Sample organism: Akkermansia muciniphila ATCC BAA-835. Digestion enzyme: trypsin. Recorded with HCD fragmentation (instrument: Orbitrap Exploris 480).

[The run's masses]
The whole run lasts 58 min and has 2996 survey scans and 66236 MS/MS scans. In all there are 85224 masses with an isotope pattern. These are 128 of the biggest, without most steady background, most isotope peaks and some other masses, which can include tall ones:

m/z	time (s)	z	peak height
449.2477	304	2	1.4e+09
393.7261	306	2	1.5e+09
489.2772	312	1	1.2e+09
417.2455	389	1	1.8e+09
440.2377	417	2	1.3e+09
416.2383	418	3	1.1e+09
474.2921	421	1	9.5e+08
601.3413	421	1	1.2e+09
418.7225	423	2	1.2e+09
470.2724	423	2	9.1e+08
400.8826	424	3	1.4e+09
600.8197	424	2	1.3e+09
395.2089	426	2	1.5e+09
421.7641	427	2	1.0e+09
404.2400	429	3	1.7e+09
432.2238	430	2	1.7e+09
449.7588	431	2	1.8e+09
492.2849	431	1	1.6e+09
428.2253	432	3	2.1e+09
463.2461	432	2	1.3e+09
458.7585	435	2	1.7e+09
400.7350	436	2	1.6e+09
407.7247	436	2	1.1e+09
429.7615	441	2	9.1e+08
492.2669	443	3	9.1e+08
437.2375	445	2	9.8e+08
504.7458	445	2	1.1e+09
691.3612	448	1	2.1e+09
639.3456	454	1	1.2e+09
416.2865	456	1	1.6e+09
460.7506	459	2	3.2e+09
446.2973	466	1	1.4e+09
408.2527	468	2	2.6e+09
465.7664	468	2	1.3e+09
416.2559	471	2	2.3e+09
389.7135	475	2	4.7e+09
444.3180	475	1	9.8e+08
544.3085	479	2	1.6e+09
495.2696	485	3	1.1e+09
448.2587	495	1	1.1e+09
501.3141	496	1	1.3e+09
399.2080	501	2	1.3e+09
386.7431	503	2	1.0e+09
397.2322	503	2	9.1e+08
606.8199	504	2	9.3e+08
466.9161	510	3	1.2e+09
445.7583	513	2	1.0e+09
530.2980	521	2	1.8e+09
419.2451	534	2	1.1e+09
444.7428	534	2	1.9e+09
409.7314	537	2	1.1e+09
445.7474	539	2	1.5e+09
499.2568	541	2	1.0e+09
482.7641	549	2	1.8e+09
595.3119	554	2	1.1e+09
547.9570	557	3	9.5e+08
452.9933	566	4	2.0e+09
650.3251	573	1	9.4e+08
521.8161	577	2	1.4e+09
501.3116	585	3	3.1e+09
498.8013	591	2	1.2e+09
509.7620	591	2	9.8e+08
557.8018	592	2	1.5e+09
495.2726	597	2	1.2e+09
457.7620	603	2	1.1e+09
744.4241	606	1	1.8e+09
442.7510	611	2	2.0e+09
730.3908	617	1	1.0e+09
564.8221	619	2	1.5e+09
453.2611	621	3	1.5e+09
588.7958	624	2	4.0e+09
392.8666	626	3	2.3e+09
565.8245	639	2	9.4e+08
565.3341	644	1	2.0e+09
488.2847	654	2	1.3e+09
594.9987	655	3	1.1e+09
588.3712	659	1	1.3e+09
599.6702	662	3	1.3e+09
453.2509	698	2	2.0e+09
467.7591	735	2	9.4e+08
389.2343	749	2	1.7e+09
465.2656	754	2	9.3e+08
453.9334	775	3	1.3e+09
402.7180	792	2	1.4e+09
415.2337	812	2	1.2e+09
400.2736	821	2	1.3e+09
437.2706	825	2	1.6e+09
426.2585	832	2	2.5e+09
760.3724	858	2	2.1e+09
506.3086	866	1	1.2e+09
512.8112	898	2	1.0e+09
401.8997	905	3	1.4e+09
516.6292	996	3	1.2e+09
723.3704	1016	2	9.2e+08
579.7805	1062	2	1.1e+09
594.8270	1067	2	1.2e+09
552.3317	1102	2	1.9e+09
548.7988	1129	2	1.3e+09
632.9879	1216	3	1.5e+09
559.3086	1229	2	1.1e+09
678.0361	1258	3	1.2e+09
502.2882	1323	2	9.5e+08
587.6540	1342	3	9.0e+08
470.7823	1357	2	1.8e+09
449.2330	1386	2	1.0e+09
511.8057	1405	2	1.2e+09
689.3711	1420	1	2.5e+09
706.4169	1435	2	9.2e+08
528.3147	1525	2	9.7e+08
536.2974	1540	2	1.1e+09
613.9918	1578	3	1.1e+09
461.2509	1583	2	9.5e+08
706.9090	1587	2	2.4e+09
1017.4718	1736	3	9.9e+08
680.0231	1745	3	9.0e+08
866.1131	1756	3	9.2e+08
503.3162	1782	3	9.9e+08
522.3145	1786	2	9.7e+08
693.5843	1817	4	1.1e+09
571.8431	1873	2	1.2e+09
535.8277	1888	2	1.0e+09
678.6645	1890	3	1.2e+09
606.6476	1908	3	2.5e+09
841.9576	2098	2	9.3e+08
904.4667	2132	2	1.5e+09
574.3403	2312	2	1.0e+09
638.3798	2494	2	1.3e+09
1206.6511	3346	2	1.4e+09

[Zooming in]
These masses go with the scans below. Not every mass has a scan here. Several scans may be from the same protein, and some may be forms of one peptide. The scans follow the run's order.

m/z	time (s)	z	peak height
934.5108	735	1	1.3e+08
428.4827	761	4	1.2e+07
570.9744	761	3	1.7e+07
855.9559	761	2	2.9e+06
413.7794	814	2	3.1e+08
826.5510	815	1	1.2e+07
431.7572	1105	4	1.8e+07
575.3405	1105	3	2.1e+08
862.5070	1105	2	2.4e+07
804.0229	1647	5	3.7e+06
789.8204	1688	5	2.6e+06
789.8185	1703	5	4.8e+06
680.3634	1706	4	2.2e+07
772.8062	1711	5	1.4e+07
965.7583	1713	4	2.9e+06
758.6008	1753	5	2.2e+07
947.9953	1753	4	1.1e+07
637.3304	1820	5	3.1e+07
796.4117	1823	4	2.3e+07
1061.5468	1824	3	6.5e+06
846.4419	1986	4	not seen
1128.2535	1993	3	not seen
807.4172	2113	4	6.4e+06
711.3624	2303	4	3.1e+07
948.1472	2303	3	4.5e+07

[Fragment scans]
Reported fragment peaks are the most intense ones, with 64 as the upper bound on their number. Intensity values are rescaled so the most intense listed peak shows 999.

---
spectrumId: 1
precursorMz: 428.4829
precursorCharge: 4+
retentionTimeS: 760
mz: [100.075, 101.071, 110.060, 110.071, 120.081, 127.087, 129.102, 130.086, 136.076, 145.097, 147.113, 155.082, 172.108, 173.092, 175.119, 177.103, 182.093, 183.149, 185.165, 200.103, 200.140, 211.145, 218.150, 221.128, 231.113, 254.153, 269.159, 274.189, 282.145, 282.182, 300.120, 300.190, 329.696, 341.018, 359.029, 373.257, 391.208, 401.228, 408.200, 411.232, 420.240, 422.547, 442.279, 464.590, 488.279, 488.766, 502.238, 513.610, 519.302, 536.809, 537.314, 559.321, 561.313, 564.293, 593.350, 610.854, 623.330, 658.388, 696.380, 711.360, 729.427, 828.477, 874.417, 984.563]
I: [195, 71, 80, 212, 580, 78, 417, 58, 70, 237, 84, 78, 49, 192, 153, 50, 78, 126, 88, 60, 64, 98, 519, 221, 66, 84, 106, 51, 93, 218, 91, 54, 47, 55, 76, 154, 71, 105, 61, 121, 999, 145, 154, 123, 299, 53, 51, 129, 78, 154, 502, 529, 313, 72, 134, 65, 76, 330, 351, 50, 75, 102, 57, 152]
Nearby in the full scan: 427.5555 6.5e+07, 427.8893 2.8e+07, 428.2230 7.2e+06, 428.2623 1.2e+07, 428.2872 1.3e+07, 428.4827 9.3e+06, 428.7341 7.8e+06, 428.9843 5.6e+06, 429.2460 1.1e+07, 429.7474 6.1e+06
Interpreted peaks:
y1 +K 147.113
y5 537.314
y5²⁺ 269.159
y7 +YK 828.477
y9 +GV 984.563
y10²⁺ +H 561.313
y11²⁺ +V 610.854
y13²⁺ +GN 696.380
y13³⁺ 464.590
y14³⁺ +F 513.610
b2 +AT 173.092
y1-H2O 129.102
y1-NH3 130.086
b2-H2O 155.082
a2 145.097
internal PGHV 391.208
internal GNVH 408.200
imm H 110.071
imm F 120.081
imm Y 136.076
Top candidate: ATFGNVHGVYKPGHVK
Estimated confidence: high
From: Fructose-bisphosphate aldolase (Amuc_0721, B2UQ23)

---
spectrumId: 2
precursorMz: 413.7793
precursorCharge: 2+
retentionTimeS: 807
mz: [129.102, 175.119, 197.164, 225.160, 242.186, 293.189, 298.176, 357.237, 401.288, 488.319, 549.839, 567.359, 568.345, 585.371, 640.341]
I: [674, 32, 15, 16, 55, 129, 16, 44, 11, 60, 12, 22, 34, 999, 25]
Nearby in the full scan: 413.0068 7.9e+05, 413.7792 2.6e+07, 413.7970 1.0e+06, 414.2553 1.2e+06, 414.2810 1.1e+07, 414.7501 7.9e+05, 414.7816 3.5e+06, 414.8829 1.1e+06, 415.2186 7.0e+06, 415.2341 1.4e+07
Interpreted peaks:
y1 +R 175.119
y3 +IL 401.288
y4 +S 488.319
y5 +P 585.371
y5²⁺ 293.189
y6²⁺ +K 357.237
b2 +LK 242.186
y5-H2O 567.359
y5-NH3 568.345
b2-NH3 225.160
internal PSI 298.176
Top candidate: LKPSILR
Estimated confidence: fairly high
From: Fructose-bisphosphate aldolase (Amuc_0721, B2UQ23)

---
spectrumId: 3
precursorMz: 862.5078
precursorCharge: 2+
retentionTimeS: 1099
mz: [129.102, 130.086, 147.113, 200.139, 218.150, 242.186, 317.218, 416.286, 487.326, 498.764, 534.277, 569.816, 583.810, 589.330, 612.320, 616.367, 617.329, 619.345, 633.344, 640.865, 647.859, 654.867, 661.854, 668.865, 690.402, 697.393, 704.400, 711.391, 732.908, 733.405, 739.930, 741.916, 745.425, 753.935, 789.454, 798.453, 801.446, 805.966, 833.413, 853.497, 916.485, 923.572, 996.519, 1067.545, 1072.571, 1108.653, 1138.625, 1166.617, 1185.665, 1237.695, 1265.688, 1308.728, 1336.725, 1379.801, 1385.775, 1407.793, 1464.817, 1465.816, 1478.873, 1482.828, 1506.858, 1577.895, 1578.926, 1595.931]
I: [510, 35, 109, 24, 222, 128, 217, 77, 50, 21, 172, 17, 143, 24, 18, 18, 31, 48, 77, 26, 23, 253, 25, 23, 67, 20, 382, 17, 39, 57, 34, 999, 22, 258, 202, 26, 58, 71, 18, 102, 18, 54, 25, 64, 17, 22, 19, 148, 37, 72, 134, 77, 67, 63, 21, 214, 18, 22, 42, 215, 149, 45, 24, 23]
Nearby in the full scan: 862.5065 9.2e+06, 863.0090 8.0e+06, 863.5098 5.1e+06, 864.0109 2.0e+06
Relative to scan 2, this peptide measures about 897.46 Da heavier. Recurring here: that scan's b2. Moved by the same mass, divided by the ion's charge: that scan's y1 to 1072.571 (y10 here), y4 to 1385.775 (y13 here), y5 to 1482.828 (y14 here), y5²⁺ to 741.916 (y14²⁺ here), y6²⁺ to 805.966 (y15²⁺ here).
Interpreted peaks:
y1 +K 147.113
y2 +A 218.150
y3 +V 317.218
y4 +V 416.286
y5 +A 487.326
y6 +E 616.367
y8 +GQ 801.446
y10 +RD 1072.571
y11 +L 1185.665
y13 +SI 1385.775
y14 +P 1482.828
y14²⁺ 741.916
y15²⁺ +K 805.966
b2 +LK 242.186
b8 923.572
b10 +GQ 1108.653
b11 +E 1237.695
b11²⁺ 619.345
b12 +A 1308.728
b12²⁺ 654.867
b13 +V 1407.793
b13²⁺ 704.400
b14 +V 1506.858
b14²⁺ 753.935
b15 +A 1577.895
b15²⁺ 789.454
y1-H2O 129.102
y1-NH3 130.086
y2-H2O 200.139
y12-H2O²⁺ 640.865
y14-H2O 1464.817
y14-H2O²⁺ 732.908
y14-NH3²⁺ 733.405
b14-NH3²⁺ 745.425
a13 1379.801
a14 1478.873
parent-H2O²⁺ 853.497
y14-H2O+i 1465.816
Top candidate: LKPSILRDGQEAVVAK
Estimated confidence: high
From: Fructose-bisphosphate aldolase (Amuc_0721, B2UQ23)

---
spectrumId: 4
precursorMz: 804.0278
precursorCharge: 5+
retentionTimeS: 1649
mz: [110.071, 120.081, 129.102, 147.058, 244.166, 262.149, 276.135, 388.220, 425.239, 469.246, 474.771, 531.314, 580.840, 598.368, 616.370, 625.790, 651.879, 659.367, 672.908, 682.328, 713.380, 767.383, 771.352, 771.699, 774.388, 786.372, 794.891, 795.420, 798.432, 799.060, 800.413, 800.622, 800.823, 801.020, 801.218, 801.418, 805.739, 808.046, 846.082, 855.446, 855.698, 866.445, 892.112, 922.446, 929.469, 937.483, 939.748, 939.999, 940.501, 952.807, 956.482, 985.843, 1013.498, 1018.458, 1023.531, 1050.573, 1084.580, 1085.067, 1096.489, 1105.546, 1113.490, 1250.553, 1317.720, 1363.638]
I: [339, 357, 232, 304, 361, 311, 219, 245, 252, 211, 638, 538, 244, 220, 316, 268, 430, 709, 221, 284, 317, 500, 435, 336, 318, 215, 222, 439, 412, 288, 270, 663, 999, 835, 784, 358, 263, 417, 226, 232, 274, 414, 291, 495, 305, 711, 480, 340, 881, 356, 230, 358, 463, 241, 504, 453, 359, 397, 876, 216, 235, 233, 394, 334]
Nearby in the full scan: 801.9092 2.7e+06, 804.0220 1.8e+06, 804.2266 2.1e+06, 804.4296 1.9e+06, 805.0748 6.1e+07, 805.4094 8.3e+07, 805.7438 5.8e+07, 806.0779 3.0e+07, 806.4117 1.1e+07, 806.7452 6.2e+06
Interpreted peaks:
y2 +SR 262.149
y11²⁺ 651.879
y16²⁺ 940.501
y24³⁺ 952.807
y25³⁺ +V 985.843
y26³⁺ +L 1023.531
b5 598.368
b7²⁺ +HN 425.239
b8²⁺ +V 474.771
b9²⁺ +L 531.314
b10²⁺ +V 580.840
b11²⁺ +A 616.370
b12²⁺ +L 672.908
parent-H2O⁵⁺ 800.413
parent-NH3⁵⁺ 800.622
imm H 110.071
imm F 120.081
parent-NH3⁵⁺+i 800.823
parent-NH3⁵⁺+2i 801.020
parent-NH3⁵⁺+3i 801.218
Top candidate: RLAEKHNVLVALHTDHC(pam)QPEHVDTFLRPLIAESR
Estimated confidence: very low
From: Fructose-bisphosphate aldolase (Amuc_0721, B2UQ23), if the peptide is right

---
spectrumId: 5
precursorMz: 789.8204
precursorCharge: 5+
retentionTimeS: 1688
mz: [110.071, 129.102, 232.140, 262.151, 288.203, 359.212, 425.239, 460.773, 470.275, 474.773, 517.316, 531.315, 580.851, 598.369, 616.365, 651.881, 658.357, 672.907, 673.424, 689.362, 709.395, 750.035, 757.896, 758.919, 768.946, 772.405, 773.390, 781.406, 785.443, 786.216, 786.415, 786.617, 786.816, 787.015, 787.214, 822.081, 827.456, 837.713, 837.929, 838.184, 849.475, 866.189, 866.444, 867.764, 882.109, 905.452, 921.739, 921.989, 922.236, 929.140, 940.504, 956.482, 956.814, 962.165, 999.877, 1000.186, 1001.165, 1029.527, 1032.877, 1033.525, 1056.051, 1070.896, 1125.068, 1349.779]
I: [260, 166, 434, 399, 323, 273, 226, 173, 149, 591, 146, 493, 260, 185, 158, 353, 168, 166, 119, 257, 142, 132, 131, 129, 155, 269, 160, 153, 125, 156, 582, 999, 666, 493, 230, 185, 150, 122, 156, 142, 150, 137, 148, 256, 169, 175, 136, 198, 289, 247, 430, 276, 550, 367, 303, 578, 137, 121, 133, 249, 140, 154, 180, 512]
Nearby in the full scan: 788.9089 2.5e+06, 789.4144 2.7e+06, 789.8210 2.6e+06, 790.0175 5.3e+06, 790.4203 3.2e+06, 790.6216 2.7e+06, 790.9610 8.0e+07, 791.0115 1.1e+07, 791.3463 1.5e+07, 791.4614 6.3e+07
Interpreted peaks:
y2 +SR 262.151
y7 785.443
y11²⁺ 651.881
y12²⁺ +D 709.395
y13²⁺ +V 758.919
y14²⁺ +H 827.456
y16²⁺ +PE 940.504
y18²⁺ +CQ 1056.051
y19³⁺ +H 750.035
y21³⁺ +TD 822.081
y22³⁺ +H 867.764
y23³⁺ +L 905.452
y24³⁺ +A 929.140
y25³⁺ +V 962.165
y27³⁺ +VL 1032.877
y28³⁺ +N 1070.896
b4 470.275
b5 +K 598.369
b7 +HN 849.475
b7²⁺ 425.239
b8²⁺ +V 474.773
b9²⁺ +L 531.315
b10²⁺ +V 580.851
b11²⁺ +A 616.365
b12²⁺ +L 672.907
b18²⁺ 1033.525
b18³⁺ 689.362
b6-H2O²⁺ 359.212
parent-H2O⁵⁺ 786.216
parent-NH3⁵⁺ 786.415
imm H 110.071
parent-NH3⁵⁺+i 786.617
parent-NH3⁵⁺+2i 786.816
parent-NH3⁵⁺+3i 787.015
Top candidate: RLAEKHNVLVALHTDHCQPEHVDTFLRPLIAESR
Estimated confidence: high
From: Fructose-bisphosphate aldolase (Amuc_0721, B2UQ23)

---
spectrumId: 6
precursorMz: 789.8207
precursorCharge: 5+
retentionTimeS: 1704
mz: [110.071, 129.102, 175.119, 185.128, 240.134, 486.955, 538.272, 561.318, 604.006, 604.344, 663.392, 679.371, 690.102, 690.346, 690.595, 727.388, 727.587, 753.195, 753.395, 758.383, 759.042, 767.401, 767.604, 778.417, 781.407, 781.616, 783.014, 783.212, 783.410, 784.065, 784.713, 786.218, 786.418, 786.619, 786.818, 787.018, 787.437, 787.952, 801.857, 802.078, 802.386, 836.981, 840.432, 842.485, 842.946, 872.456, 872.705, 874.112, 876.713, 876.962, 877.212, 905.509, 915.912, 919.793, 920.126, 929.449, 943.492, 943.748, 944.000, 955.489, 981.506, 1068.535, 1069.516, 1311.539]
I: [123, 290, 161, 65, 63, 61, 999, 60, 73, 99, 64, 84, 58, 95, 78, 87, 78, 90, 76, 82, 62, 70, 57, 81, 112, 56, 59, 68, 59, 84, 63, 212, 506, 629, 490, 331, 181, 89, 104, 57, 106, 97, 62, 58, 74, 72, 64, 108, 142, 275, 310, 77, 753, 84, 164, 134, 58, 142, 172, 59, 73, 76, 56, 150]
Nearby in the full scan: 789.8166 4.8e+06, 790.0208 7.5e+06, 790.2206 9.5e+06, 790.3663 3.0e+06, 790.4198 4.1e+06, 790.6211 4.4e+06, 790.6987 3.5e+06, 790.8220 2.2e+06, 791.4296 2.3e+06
Interpreted peaks:
y1 +R 175.119
y12³⁺ 486.955
y13²⁺ +D 787.437
y14²⁺ +V 836.981
y15³⁺ +H 604.006
y17³⁺ +PE 679.371
y20³⁺ +HCQ 802.078
y21³⁺ +D 840.432
y22³⁺ +T 874.112
y23³⁺ +H 919.793
b2 +LA 185.128
b8 905.509
b12²⁺ 663.392
b17²⁺ 955.489
b19²⁺ +PE 1068.535
b20³⁺ +H 758.383
b5-H2O 561.318
parent-H2O⁵⁺ 786.218
parent-NH3⁵⁺ 786.418
imm H 110.071
y15³⁺+i 604.344
parent-NH3⁵⁺+i 786.619
parent-NH3⁵⁺+2i 786.818
parent-NH3⁵⁺+3i 787.018
y23³⁺+i 920.126
Top candidate: LAEKHNVLVALHTDHCQPEHVDTFLRPLIAESRR
Estimated confidence: fairly high
From: Fructose-bisphosphate aldolase (Amuc_0721, B2UQ23)

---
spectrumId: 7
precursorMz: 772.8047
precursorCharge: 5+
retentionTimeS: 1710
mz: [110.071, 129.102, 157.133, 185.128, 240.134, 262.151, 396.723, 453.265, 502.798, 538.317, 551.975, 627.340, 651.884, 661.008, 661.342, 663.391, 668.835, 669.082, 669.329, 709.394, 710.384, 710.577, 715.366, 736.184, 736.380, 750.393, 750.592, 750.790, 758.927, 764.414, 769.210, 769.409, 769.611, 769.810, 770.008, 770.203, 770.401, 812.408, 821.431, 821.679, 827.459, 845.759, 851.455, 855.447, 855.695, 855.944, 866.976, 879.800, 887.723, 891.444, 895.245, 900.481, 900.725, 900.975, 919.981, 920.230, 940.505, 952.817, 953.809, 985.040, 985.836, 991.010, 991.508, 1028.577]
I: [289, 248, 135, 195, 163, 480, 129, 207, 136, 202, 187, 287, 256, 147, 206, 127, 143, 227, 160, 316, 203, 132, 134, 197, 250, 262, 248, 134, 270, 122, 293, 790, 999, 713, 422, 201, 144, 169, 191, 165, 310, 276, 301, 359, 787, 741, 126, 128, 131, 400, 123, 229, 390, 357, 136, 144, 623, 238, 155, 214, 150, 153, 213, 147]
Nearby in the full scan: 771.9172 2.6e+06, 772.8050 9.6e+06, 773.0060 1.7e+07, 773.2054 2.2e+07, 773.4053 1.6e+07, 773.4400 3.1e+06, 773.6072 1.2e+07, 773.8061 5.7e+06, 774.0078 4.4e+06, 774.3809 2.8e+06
Interpreted peaks:
y2 +SR 262.151
y11²⁺ 651.884
y12²⁺ +D 709.394
y13²⁺ +V 758.927
y14²⁺ +H 827.459
y14³⁺ 551.975
y16²⁺ +PE 940.505
y16³⁺ 627.340
y21³⁺ 845.759
y22³⁺ +H 891.444
y24³⁺ +AL 952.817
y25³⁺ +V 985.836
b2 +LA 185.128
b7²⁺ 396.723
b8²⁺ +L 453.265
b9²⁺ +V 502.798
b10²⁺ +A 538.317
b12²⁺ +LH 663.391
b17²⁺ 991.010
b17³⁺ 661.008
b19³⁺ +PE 736.380
a2 157.133
parent-H2O⁵⁺ 769.210
parent-NH3⁵⁺ 769.409
imm H 110.071
b17³⁺+i 661.342
parent-NH3⁵⁺+i 769.611
parent-NH3⁵⁺+2i 769.810
parent-NH3⁵⁺+3i 770.008
b17²⁺+i 991.508
Top candidate: LAEKHNVLVALHTDHC(pam)QPEHVDTFLRPLIAESR
Estimated confidence: very low
From: Fructose-bisphosphate aldolase (Amuc_0721, B2UQ23), if the peptide is right

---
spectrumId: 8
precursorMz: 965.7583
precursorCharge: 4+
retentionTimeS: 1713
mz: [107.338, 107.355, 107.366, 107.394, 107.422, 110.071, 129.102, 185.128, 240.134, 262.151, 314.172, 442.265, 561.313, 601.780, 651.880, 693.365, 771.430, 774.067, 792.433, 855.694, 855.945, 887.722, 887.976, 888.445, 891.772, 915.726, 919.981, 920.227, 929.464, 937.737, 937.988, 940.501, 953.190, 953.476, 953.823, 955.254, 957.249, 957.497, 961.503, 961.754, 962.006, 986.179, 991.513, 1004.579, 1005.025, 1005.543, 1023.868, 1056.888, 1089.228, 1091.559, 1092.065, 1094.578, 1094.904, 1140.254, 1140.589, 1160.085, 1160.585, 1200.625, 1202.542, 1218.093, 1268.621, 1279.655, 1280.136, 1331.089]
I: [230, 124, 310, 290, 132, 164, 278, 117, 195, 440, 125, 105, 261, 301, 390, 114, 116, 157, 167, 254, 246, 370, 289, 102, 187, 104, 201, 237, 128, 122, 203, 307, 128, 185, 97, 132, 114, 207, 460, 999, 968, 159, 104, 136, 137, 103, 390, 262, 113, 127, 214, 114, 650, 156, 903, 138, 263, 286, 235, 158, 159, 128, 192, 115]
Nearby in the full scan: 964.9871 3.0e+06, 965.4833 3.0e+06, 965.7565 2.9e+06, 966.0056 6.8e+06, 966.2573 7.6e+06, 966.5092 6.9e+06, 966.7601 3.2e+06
Interpreted peaks:
y2 +SR 262.151
y11²⁺ 651.880
y16²⁺ 940.501
y18²⁺ +C(pam)Q 1091.559
y19²⁺ +H 1160.085
y28³⁺ 1094.578
y29³⁺ +H 1140.254
b2 +LA 185.128
b3 +E 314.172
b4 +K 442.265
b6 +HN 693.365
b7 +V 792.433
b9 +LV 1004.579
b14²⁺ 771.430
b22²⁺ 1279.655
b5-H2O 561.313
parent-NH3⁴⁺ 961.503
imm H 110.071
parent-NH3⁴⁺+i 961.754
parent-NH3⁴⁺+2i 962.006
y18²⁺+i 1092.065
y19²⁺+i 1160.585
Top candidate: LAEKHNVLVALHTDHC(pam)QPEHVDTFLRPLIAESR
Estimated confidence: low
From: Fructose-bisphosphate aldolase (Amuc_0721, B2UQ23), if the peptide is right

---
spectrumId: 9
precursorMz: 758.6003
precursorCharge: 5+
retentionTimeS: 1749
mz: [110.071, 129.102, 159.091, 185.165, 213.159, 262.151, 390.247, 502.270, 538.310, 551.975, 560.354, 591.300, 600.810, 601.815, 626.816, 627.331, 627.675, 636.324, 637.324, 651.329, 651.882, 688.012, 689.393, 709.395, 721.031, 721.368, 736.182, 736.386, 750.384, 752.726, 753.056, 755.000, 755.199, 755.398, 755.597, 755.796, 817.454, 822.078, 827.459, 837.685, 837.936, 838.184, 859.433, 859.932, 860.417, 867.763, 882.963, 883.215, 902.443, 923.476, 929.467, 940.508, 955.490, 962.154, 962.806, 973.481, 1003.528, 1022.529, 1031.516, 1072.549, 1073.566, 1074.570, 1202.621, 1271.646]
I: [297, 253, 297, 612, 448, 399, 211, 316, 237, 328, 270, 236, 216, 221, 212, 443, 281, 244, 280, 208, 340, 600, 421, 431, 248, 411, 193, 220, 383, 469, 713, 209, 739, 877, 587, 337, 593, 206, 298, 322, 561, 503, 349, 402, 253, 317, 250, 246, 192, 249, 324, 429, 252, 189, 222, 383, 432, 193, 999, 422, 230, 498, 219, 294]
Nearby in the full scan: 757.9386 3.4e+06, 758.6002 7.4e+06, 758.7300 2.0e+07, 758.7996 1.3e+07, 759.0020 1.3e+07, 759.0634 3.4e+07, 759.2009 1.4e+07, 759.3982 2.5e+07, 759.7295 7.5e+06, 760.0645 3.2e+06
Relative to scan 5, this peptide measures about 156.10 Da lighter. The peaks in common include scan 5's y2, y11²⁺, y12²⁺, y14²⁺, y16²⁺, y21³⁺, y22³⁺ and y25³⁺. Moved by the same mass, divided by the ion's charge: that scan's b18²⁺ to 955.490 (b17²⁺ here), b18³⁺ to 637.324 (b17³⁺ here).
Interpreted peaks:
y2 +SR 262.151
y11²⁺ 651.882
y12²⁺ +D 709.395
y14²⁺ +HV 827.459
y14³⁺ 551.975
y16²⁺ +PE 940.508
y21³⁺ 822.078
y22³⁺ +H 867.763
y25³⁺ +VAL 962.154
b17²⁺ 955.490
b17³⁺ 637.324
parent-H2O⁵⁺ 755.000
parent-NH3⁵⁺ 755.199
imm H 110.071
parent-NH3⁵⁺+i 755.398
parent-NH3⁵⁺+2i 755.597
parent-NH3⁵⁺+3i 755.796
Top candidate: LAEKHNVLVALHTDHCQPEHVDTFLRPLIAESR
Estimated confidence: fairly high
From: Fructose-bisphosphate aldolase (Amuc_0721, B2UQ23)
Probably co-isolated: IVTDKSEEAVQAWQEAVSKR [z=3] - b2 213.159, y3 390.247, y5 560.354, y6 689.393, y7 817.454, b8 902.443, b9 973.481, y8 1003.528, b10 1072.549, y9 1074.570, b12 1271.646

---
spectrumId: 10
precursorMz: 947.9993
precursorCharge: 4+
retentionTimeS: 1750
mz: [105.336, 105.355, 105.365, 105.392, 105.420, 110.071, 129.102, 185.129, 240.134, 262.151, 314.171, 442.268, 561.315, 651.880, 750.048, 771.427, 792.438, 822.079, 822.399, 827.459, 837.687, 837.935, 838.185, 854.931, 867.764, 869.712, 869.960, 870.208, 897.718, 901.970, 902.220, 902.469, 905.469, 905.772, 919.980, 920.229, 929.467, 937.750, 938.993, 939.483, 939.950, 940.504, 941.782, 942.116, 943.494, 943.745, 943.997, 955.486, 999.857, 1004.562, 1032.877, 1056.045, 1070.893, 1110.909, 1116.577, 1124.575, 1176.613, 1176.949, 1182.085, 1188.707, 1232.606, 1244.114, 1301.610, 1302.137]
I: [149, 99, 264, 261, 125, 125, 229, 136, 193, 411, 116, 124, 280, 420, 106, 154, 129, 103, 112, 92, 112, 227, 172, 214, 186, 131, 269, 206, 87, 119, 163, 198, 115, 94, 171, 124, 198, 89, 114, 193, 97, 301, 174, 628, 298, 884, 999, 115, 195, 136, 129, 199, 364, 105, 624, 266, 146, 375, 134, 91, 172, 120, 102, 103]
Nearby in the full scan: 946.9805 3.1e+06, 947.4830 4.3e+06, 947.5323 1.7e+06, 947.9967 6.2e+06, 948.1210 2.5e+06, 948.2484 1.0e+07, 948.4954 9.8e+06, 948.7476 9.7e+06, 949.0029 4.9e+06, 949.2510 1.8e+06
The same neutral mass as scan 9, in a different charge state and at about the same time. Recurring here: that scan's b17²⁺, y2, y11²⁺, y14²⁺, y16²⁺, y21³⁺ and y22³⁺.
Interpreted peaks:
y2 +SR 262.151
y11²⁺ 651.880
y14²⁺ +HVD 827.459
y16²⁺ +PE 940.504
y18²⁺ +CQ 1056.045
y19²⁺ +H 1124.575
y19³⁺ 750.048
y20²⁺ +D 1182.085
y21²⁺ +T 1232.606
y21³⁺ 822.079
y22³⁺ +H 867.764
y23³⁺ +L 905.469
y26³⁺ +LVA 999.857
y27³⁺ +V 1032.877
y28³⁺ +N 1070.893
y29³⁺ +H 1116.577
y30⁴⁺ +K 869.712
y31⁴⁺ +E 901.970
b2 +LA 185.129
b3 +E 314.171
b4 +K 442.268
b7 +HNV 792.438
b11 1188.707
b14²⁺ +HTD 771.427
b17²⁺ +HCQ 955.486
b22²⁺ 1244.114
b31³⁺ 1176.613
b5-H2O 561.315
parent-H2O⁴⁺ 943.494
parent-NH3⁴⁺ 943.745
imm H 110.071
y30⁴⁺+i 869.960
y30⁴⁺+2i 870.208
y31⁴⁺+i 902.220
y31⁴⁺+2i 902.469
parent-NH3⁴⁺+i 943.997
b31³⁺+i 1176.949
Top candidate: LAEKHNVLVALHTDHCQPEHVDTFLRPLIAESR
Estimated confidence: high
From: Fructose-bisphosphate aldolase (Amuc_0721, B2UQ23)

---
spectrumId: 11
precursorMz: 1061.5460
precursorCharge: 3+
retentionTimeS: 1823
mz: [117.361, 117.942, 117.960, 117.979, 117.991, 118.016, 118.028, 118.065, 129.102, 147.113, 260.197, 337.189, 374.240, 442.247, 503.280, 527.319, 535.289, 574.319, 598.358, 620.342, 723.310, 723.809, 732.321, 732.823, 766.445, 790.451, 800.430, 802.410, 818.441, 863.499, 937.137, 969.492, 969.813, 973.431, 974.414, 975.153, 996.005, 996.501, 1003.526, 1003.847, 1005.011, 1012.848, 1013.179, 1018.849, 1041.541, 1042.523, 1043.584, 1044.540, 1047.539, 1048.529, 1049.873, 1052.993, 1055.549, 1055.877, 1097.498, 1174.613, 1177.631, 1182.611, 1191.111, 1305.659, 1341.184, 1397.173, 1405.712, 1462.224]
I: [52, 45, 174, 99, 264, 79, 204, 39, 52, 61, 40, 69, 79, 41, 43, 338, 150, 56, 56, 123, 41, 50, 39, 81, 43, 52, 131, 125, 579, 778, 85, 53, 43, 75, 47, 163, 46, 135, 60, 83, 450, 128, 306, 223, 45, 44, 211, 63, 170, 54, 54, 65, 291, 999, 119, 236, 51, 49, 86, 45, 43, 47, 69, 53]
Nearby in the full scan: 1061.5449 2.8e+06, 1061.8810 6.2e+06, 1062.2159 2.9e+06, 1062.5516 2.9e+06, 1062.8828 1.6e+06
Interpreted peaks:
y1 +K 147.113
y2 +L 260.197
y3 +N 374.240
y4 +E 503.280
y5 +A 574.319
y7 +PM 802.410
y11 1174.613
b7²⁺ 442.247
b17²⁺ 1005.011
b21²⁺ 1191.111
b26²⁺ 1462.224
y1-H2O 129.102
b17-H2O²⁺ 996.005
b17-NH3²⁺ 996.501
parent-H2O³⁺ 1055.549
parent-NH3³⁺ 1055.877
Top candidate: RRVERGEAPLFNSHMLDASTLPMAENLK
Estimated confidence: fairly high
From: Fructose-bisphosphate aldolase (Amuc_0721, B2UQ23)

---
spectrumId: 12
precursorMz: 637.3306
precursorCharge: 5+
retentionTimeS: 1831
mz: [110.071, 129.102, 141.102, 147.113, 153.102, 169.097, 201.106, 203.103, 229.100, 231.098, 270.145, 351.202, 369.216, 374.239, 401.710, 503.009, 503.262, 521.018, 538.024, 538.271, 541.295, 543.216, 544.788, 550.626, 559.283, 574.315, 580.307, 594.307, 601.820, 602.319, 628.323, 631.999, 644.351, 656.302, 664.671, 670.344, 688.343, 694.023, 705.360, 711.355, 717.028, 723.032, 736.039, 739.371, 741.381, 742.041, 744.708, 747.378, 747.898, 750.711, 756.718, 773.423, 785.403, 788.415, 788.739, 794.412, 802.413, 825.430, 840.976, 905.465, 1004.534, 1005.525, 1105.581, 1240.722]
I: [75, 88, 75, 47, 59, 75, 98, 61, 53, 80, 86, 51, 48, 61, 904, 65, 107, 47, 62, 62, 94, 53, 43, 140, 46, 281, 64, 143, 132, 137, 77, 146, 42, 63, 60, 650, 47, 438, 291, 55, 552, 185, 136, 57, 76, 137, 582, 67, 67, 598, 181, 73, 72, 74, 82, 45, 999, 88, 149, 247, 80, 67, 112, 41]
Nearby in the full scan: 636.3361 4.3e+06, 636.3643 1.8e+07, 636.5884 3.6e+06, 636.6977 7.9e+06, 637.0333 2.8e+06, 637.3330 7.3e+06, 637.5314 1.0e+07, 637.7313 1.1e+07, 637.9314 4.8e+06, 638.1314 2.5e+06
Same neutral mass as scan 11, at another charge and at about the same time. Recurring here: scan 11's y1, y3, y5 and y7.
Interpreted peaks:
y1 +K 147.113
y3 +NL 374.239
y5 +AE 574.315
y6 +M 705.360
y7 +P 802.413
y7²⁺ 401.710
y19³⁺ 711.355
b14²⁺ 825.430
b14³⁺ 550.626
b15³⁺ +M 594.307
b16³⁺ +L 631.999
b17³⁺ +D 670.344
b18³⁺ +A 694.023
b19³⁺ +S 723.032
b20³⁺ +T 756.718
b21³⁺ +L 794.412
y1-H2O 129.102
b6-NH3²⁺ 369.216
b13-H2O²⁺ 747.898
internal AP-CO 141.102
internal AP 169.097
internal PM-CO 201.106
internal PM 229.100
imm H 110.071
Top candidate: RRVERGEAPLFNSHMLDASTLPMAENLK
Estimated confidence: fairly high
From: Fructose-bisphosphate aldolase (Amuc_0721, B2UQ23)

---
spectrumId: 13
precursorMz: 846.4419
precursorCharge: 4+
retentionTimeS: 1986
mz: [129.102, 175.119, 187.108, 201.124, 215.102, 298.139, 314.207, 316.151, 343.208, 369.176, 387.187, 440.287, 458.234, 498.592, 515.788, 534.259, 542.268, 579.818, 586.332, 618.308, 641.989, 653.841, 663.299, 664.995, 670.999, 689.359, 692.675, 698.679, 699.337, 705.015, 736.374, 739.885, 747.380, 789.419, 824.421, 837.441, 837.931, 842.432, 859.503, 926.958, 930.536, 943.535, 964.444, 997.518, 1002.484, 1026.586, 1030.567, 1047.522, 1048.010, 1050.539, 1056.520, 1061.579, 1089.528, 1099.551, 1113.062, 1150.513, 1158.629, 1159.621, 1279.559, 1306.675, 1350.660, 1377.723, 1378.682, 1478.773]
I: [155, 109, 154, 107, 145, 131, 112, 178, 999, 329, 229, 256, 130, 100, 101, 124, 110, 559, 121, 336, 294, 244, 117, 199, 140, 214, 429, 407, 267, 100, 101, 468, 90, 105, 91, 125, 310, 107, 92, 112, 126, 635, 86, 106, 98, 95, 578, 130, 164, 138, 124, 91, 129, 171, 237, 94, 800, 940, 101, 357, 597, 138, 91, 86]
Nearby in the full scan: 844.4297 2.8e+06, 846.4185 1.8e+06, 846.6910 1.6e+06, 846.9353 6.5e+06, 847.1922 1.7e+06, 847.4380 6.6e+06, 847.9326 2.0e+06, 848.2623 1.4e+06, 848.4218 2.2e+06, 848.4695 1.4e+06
Interpreted peaks:
y1 +R 175.119
y7 859.503
y8 +A 930.536
y9 +M 1061.579
y10 +P 1158.629
y10²⁺ 579.818
b13²⁺ 747.380
b13³⁺ 498.592
b14³⁺ +M 542.268
b16²⁺ +LD 926.958
b16³⁺ 618.308
b17³⁺ +A 641.989
b18³⁺ +S 670.999
b19²⁺ +T 1056.520
b20²⁺ +L 1113.062
b19-H2O²⁺ 1047.522
b19-NH3²⁺ 1048.010
internal EAP 298.139
internal LDAS 387.187
Top candidate: RVERGEAPLFNSHMLDASTLPMAENLKLSR
Estimated confidence: fairly high
From: Fructose-bisphosphate aldolase (Amuc_0721, B2UQ23)

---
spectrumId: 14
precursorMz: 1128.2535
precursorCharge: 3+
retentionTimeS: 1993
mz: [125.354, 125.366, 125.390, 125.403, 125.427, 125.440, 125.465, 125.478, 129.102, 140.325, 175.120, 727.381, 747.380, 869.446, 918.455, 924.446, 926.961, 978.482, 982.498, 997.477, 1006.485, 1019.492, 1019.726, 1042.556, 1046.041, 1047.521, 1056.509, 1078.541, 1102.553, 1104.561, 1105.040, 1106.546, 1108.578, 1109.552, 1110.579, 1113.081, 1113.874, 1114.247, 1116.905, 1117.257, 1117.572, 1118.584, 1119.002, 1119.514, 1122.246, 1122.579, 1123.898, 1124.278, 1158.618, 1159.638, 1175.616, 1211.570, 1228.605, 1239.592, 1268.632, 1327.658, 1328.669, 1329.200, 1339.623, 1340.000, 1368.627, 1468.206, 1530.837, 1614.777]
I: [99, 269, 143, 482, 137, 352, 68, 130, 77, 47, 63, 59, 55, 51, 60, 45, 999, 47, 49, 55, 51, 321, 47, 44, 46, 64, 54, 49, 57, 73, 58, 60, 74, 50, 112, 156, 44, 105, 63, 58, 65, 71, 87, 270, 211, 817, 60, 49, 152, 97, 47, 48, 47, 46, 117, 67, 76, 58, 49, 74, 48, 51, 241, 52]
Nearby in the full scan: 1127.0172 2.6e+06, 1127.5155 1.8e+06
Same neutral mass as scan 13, in a different charge state and at about the same time. Shared peaks include scan 13's b13²⁺, b16²⁺, b19²⁺, b20²⁺, y1 and y10.
Interpreted peaks:
y1 +R 175.120
y10 1158.618
y14 1530.837
y24²⁺ 1328.669
b6 727.381
b13²⁺ 747.380
b15²⁺ +ML 869.446
b16²⁺ +D 926.961
b19²⁺ +AST 1056.509
b20²⁺ +L 1113.081
b16-NH3²⁺ 918.455
b18-NH3²⁺ 997.477
b19-H2O²⁺ 1047.521
b20-NH3²⁺ 1104.561
parent-H2O³⁺ 1122.246
parent-NH3³⁺ 1122.579
Top candidate: RVERGEAPLFNSHMLDASTLPMAENLKLSR
Estimated confidence: low
From: Fructose-bisphosphate aldolase (Amuc_0721, B2UQ23), if the peptide is right

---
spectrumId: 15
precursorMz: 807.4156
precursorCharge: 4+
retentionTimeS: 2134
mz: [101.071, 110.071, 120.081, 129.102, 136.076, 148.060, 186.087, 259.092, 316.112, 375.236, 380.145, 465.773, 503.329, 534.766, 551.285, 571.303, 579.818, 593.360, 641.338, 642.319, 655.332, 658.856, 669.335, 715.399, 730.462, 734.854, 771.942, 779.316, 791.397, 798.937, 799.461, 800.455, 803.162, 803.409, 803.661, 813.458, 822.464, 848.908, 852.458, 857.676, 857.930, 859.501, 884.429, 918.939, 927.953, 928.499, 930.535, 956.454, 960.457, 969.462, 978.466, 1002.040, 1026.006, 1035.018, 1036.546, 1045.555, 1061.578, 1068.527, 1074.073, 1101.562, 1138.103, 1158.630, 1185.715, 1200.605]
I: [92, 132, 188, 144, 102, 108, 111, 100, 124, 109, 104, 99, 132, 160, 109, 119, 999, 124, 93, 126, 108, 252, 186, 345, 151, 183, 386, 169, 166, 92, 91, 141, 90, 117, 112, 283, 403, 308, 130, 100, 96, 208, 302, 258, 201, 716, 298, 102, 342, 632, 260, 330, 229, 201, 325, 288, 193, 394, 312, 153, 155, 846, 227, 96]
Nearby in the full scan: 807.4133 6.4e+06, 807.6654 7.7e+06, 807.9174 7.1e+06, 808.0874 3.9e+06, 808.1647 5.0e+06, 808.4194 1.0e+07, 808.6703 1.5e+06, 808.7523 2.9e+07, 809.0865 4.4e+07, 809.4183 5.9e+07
Compared with scan 13, the neutral mass is about 156.11 Da lighter. The peaks in common include scan 13's y7, y8, y9, y10 and y10²⁺. Shifted by that mass, divided by the ion's charge: scan 13's b13²⁺ to 669.335 (b12²⁺ here), b16²⁺ to 848.908 (b15²⁺ here), b19²⁺ to 978.466 (b18²⁺ here), b20²⁺ to 1035.018 (b19²⁺ here).
Interpreted peaks:
y3 +LSR 375.236
y4 +K 503.329
y6 +NL 730.462
y7 +E 859.501
y8 +A 930.535
y8²⁺ 465.773
y9 +M 1061.578
y10 +P 1158.630
y10²⁺ 579.818
b6 642.319
b8 +PL 852.458
b11 +FNS 1200.605
b12²⁺ +H 669.335
b13²⁺ +M 734.854
b14²⁺ +L 791.397
b15²⁺ +D 848.908
b16²⁺ +A 884.429
b17²⁺ +S 927.953
b18²⁺ +T 978.466
b19²⁺ +L 1035.018
y10-NH3²⁺ 571.303
b17-H2O²⁺ 918.939
b18-H2O²⁺ 969.462
b19-H2O²⁺ 1026.006
parent-NH3⁴⁺ 803.162
imm H 110.071
imm F 120.081
parent-NH3⁴⁺+i 803.409
parent-NH3⁴⁺+2i 803.661
Top candidate: VERGEAPLFNSHMLDASTLPMAENLKLSR
Estimated confidence: high
From: Fructose-bisphosphate aldolase (Amuc_0721, B2UQ23)

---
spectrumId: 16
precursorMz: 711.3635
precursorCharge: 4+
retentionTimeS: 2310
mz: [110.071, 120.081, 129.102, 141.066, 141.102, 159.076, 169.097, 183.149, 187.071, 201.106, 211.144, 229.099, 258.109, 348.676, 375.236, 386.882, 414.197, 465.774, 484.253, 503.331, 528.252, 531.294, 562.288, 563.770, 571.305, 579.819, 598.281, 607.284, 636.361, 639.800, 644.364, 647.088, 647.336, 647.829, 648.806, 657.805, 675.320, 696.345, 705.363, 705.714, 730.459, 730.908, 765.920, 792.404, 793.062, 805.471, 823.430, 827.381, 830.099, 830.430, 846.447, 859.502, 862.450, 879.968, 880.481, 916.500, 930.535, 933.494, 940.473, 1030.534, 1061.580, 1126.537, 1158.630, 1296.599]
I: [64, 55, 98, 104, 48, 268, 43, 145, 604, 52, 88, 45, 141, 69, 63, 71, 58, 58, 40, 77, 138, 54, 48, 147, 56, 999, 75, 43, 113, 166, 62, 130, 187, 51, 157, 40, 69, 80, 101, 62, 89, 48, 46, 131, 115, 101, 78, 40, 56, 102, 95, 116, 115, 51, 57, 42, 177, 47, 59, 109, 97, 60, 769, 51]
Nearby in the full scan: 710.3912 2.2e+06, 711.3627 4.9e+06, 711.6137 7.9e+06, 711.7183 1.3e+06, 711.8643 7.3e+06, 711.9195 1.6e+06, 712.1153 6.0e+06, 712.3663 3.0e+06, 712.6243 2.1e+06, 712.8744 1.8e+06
Compared with scan 15, the neutral mass is about 384.21 Da lighter. Shared peaks include scan 15's y4, y6, y7, y8, y8²⁺, y9, y10 and y10²⁺. Shifted by that mass: scan 15's b6 to 258.109 (b3 here).
Interpreted peaks:
y3 +LSR 375.236
y4 +K 503.331
y6 +NL 730.459
y7 +E 859.502
y8 +A 930.535
y8²⁺ 465.774
y9 +M 1061.580
y9²⁺ 531.294
y10 +P 1158.630
y10²⁺ 579.819
y10³⁺ 386.882
y11²⁺ +L 636.361
y14²⁺ +AST 765.920
y15²⁺ +D 823.430
y16²⁺ +L 879.968
y19³⁺ +SHM 705.363
y21³⁺ +FN 792.404
y22³⁺ +L 830.099
y23³⁺ +P 862.450
y23⁴⁺ 647.088
b2 +GE 187.071
b3 +A 258.109
y10-NH3²⁺ 571.305
a2 159.076
internal AP-CO 141.102
internal AP 169.097
internal PL-CO 183.149
internal PM-CO 201.106
internal PL 211.144
internal PM 229.099
internal PLFNSH 696.345
imm H 110.071
imm F 120.081
y23⁴⁺+i 647.336
y22³⁺+i 830.430
Top candidate: GEAPLFNSHMLDASTLPMAENLKLSR
Estimated confidence: high
From: Fructose-bisphosphate aldolase (Amuc_0721, B2UQ23)

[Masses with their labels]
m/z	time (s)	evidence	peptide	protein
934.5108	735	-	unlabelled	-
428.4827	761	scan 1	ATFGNVHGVYKPGHVK	Fructose-bisphosphate aldolase (B2UQ23)
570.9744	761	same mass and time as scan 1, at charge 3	ATFGNVHGVYKPGHVK	Fructose-bisphosphate aldolase (B2UQ23)
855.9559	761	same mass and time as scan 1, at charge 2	ATFGNVHGVYKPGHVK	Fructose-bisphosphate aldolase (B2UQ23)
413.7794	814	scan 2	LKPSILR	Fructose-bisphosphate aldolase (B2UQ23)
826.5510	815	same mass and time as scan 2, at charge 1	LKPSILR	Fructose-bisphosphate aldolase (B2UQ23)
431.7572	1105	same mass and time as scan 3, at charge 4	LKPSILRDGQEAVVAK	Fructose-bisphosphate aldolase (B2UQ23)
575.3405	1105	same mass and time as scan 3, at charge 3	LKPSILRDGQEAVVAK	Fructose-bisphosphate aldolase (B2UQ23)
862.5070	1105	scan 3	LKPSILRDGQEAVVAK	Fructose-bisphosphate aldolase (B2UQ23)
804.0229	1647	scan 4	RLAEKHNVLVALHTDHC(pam)QPEHVDTFLRPLIAESR (only a guess)	Fructose-bisphosphate aldolase (B2UQ23), if the peptide is right
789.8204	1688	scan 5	RLAEKHNVLVALHTDHCQPEHVDTFLRPLIAESR	Fructose-bisphosphate aldolase (B2UQ23)
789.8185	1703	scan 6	LAEKHNVLVALHTDHCQPEHVDTFLRPLIAESRR	Fructose-bisphosphate aldolase (B2UQ23)
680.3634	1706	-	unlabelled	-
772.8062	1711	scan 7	LAEKHNVLVALHTDHC(pam)QPEHVDTFLRPLIAESR (only a guess)	Fructose-bisphosphate aldolase (B2UQ23), if the peptide is right
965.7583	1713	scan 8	LAEKHNVLVALHTDHC(pam)QPEHVDTFLRPLIAESR (only a guess)	Fructose-bisphosphate aldolase (B2UQ23), if the peptide is right
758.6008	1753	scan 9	LAEKHNVLVALHTDHCQPEHVDTFLRPLIAESR	Fructose-bisphosphate aldolase (B2UQ23)
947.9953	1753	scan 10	LAEKHNVLVALHTDHCQPEHVDTFLRPLIAESR	Fructose-bisphosphate aldolase (B2UQ23)
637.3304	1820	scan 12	RRVERGEAPLFNSHMLDASTLPMAENLK	Fructose-bisphosphate aldolase (B2UQ23)
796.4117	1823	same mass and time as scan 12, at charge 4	RRVERGEAPLFNSHMLDASTLPMAENLK	Fructose-bisphosphate aldolase (B2UQ23)
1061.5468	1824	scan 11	RRVERGEAPLFNSHMLDASTLPMAENLK	Fructose-bisphosphate aldolase (B2UQ23)
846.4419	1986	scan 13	RVERGEAPLFNSHMLDASTLPMAENLKLSR	Fructose-bisphosphate aldolase (B2UQ23)
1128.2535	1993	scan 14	RVERGEAPLFNSHMLDASTLPMAENLKLSR (uncertain)	Fructose-bisphosphate aldolase (B2UQ23), if the peptide is right
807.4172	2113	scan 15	VERGEAPLFNSHMLDASTLPMAENLKLSR	Fructose-bisphosphate aldolase (B2UQ23)
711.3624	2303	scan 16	GEAPLFNSHMLDASTLPMAENLKLSR	Fructose-bisphosphate aldolase (B2UQ23)
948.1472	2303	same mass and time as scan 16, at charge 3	GEAPLFNSHMLDASTLPMAENLKLSR	Fructose-bisphosphate aldolase (B2UQ23)

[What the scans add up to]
- Scans 1, 2, 3, 5, 6, 9, 10, 11, 12, 13, 15 and 16: 10 peptides of Fructose-bisphosphate aldolase (Amuc_0721, B2UQ23). These scans cover residues 81-145 and 206-237 of its 343 residues. Scans 4, 7, 8 and 14 may belong here too.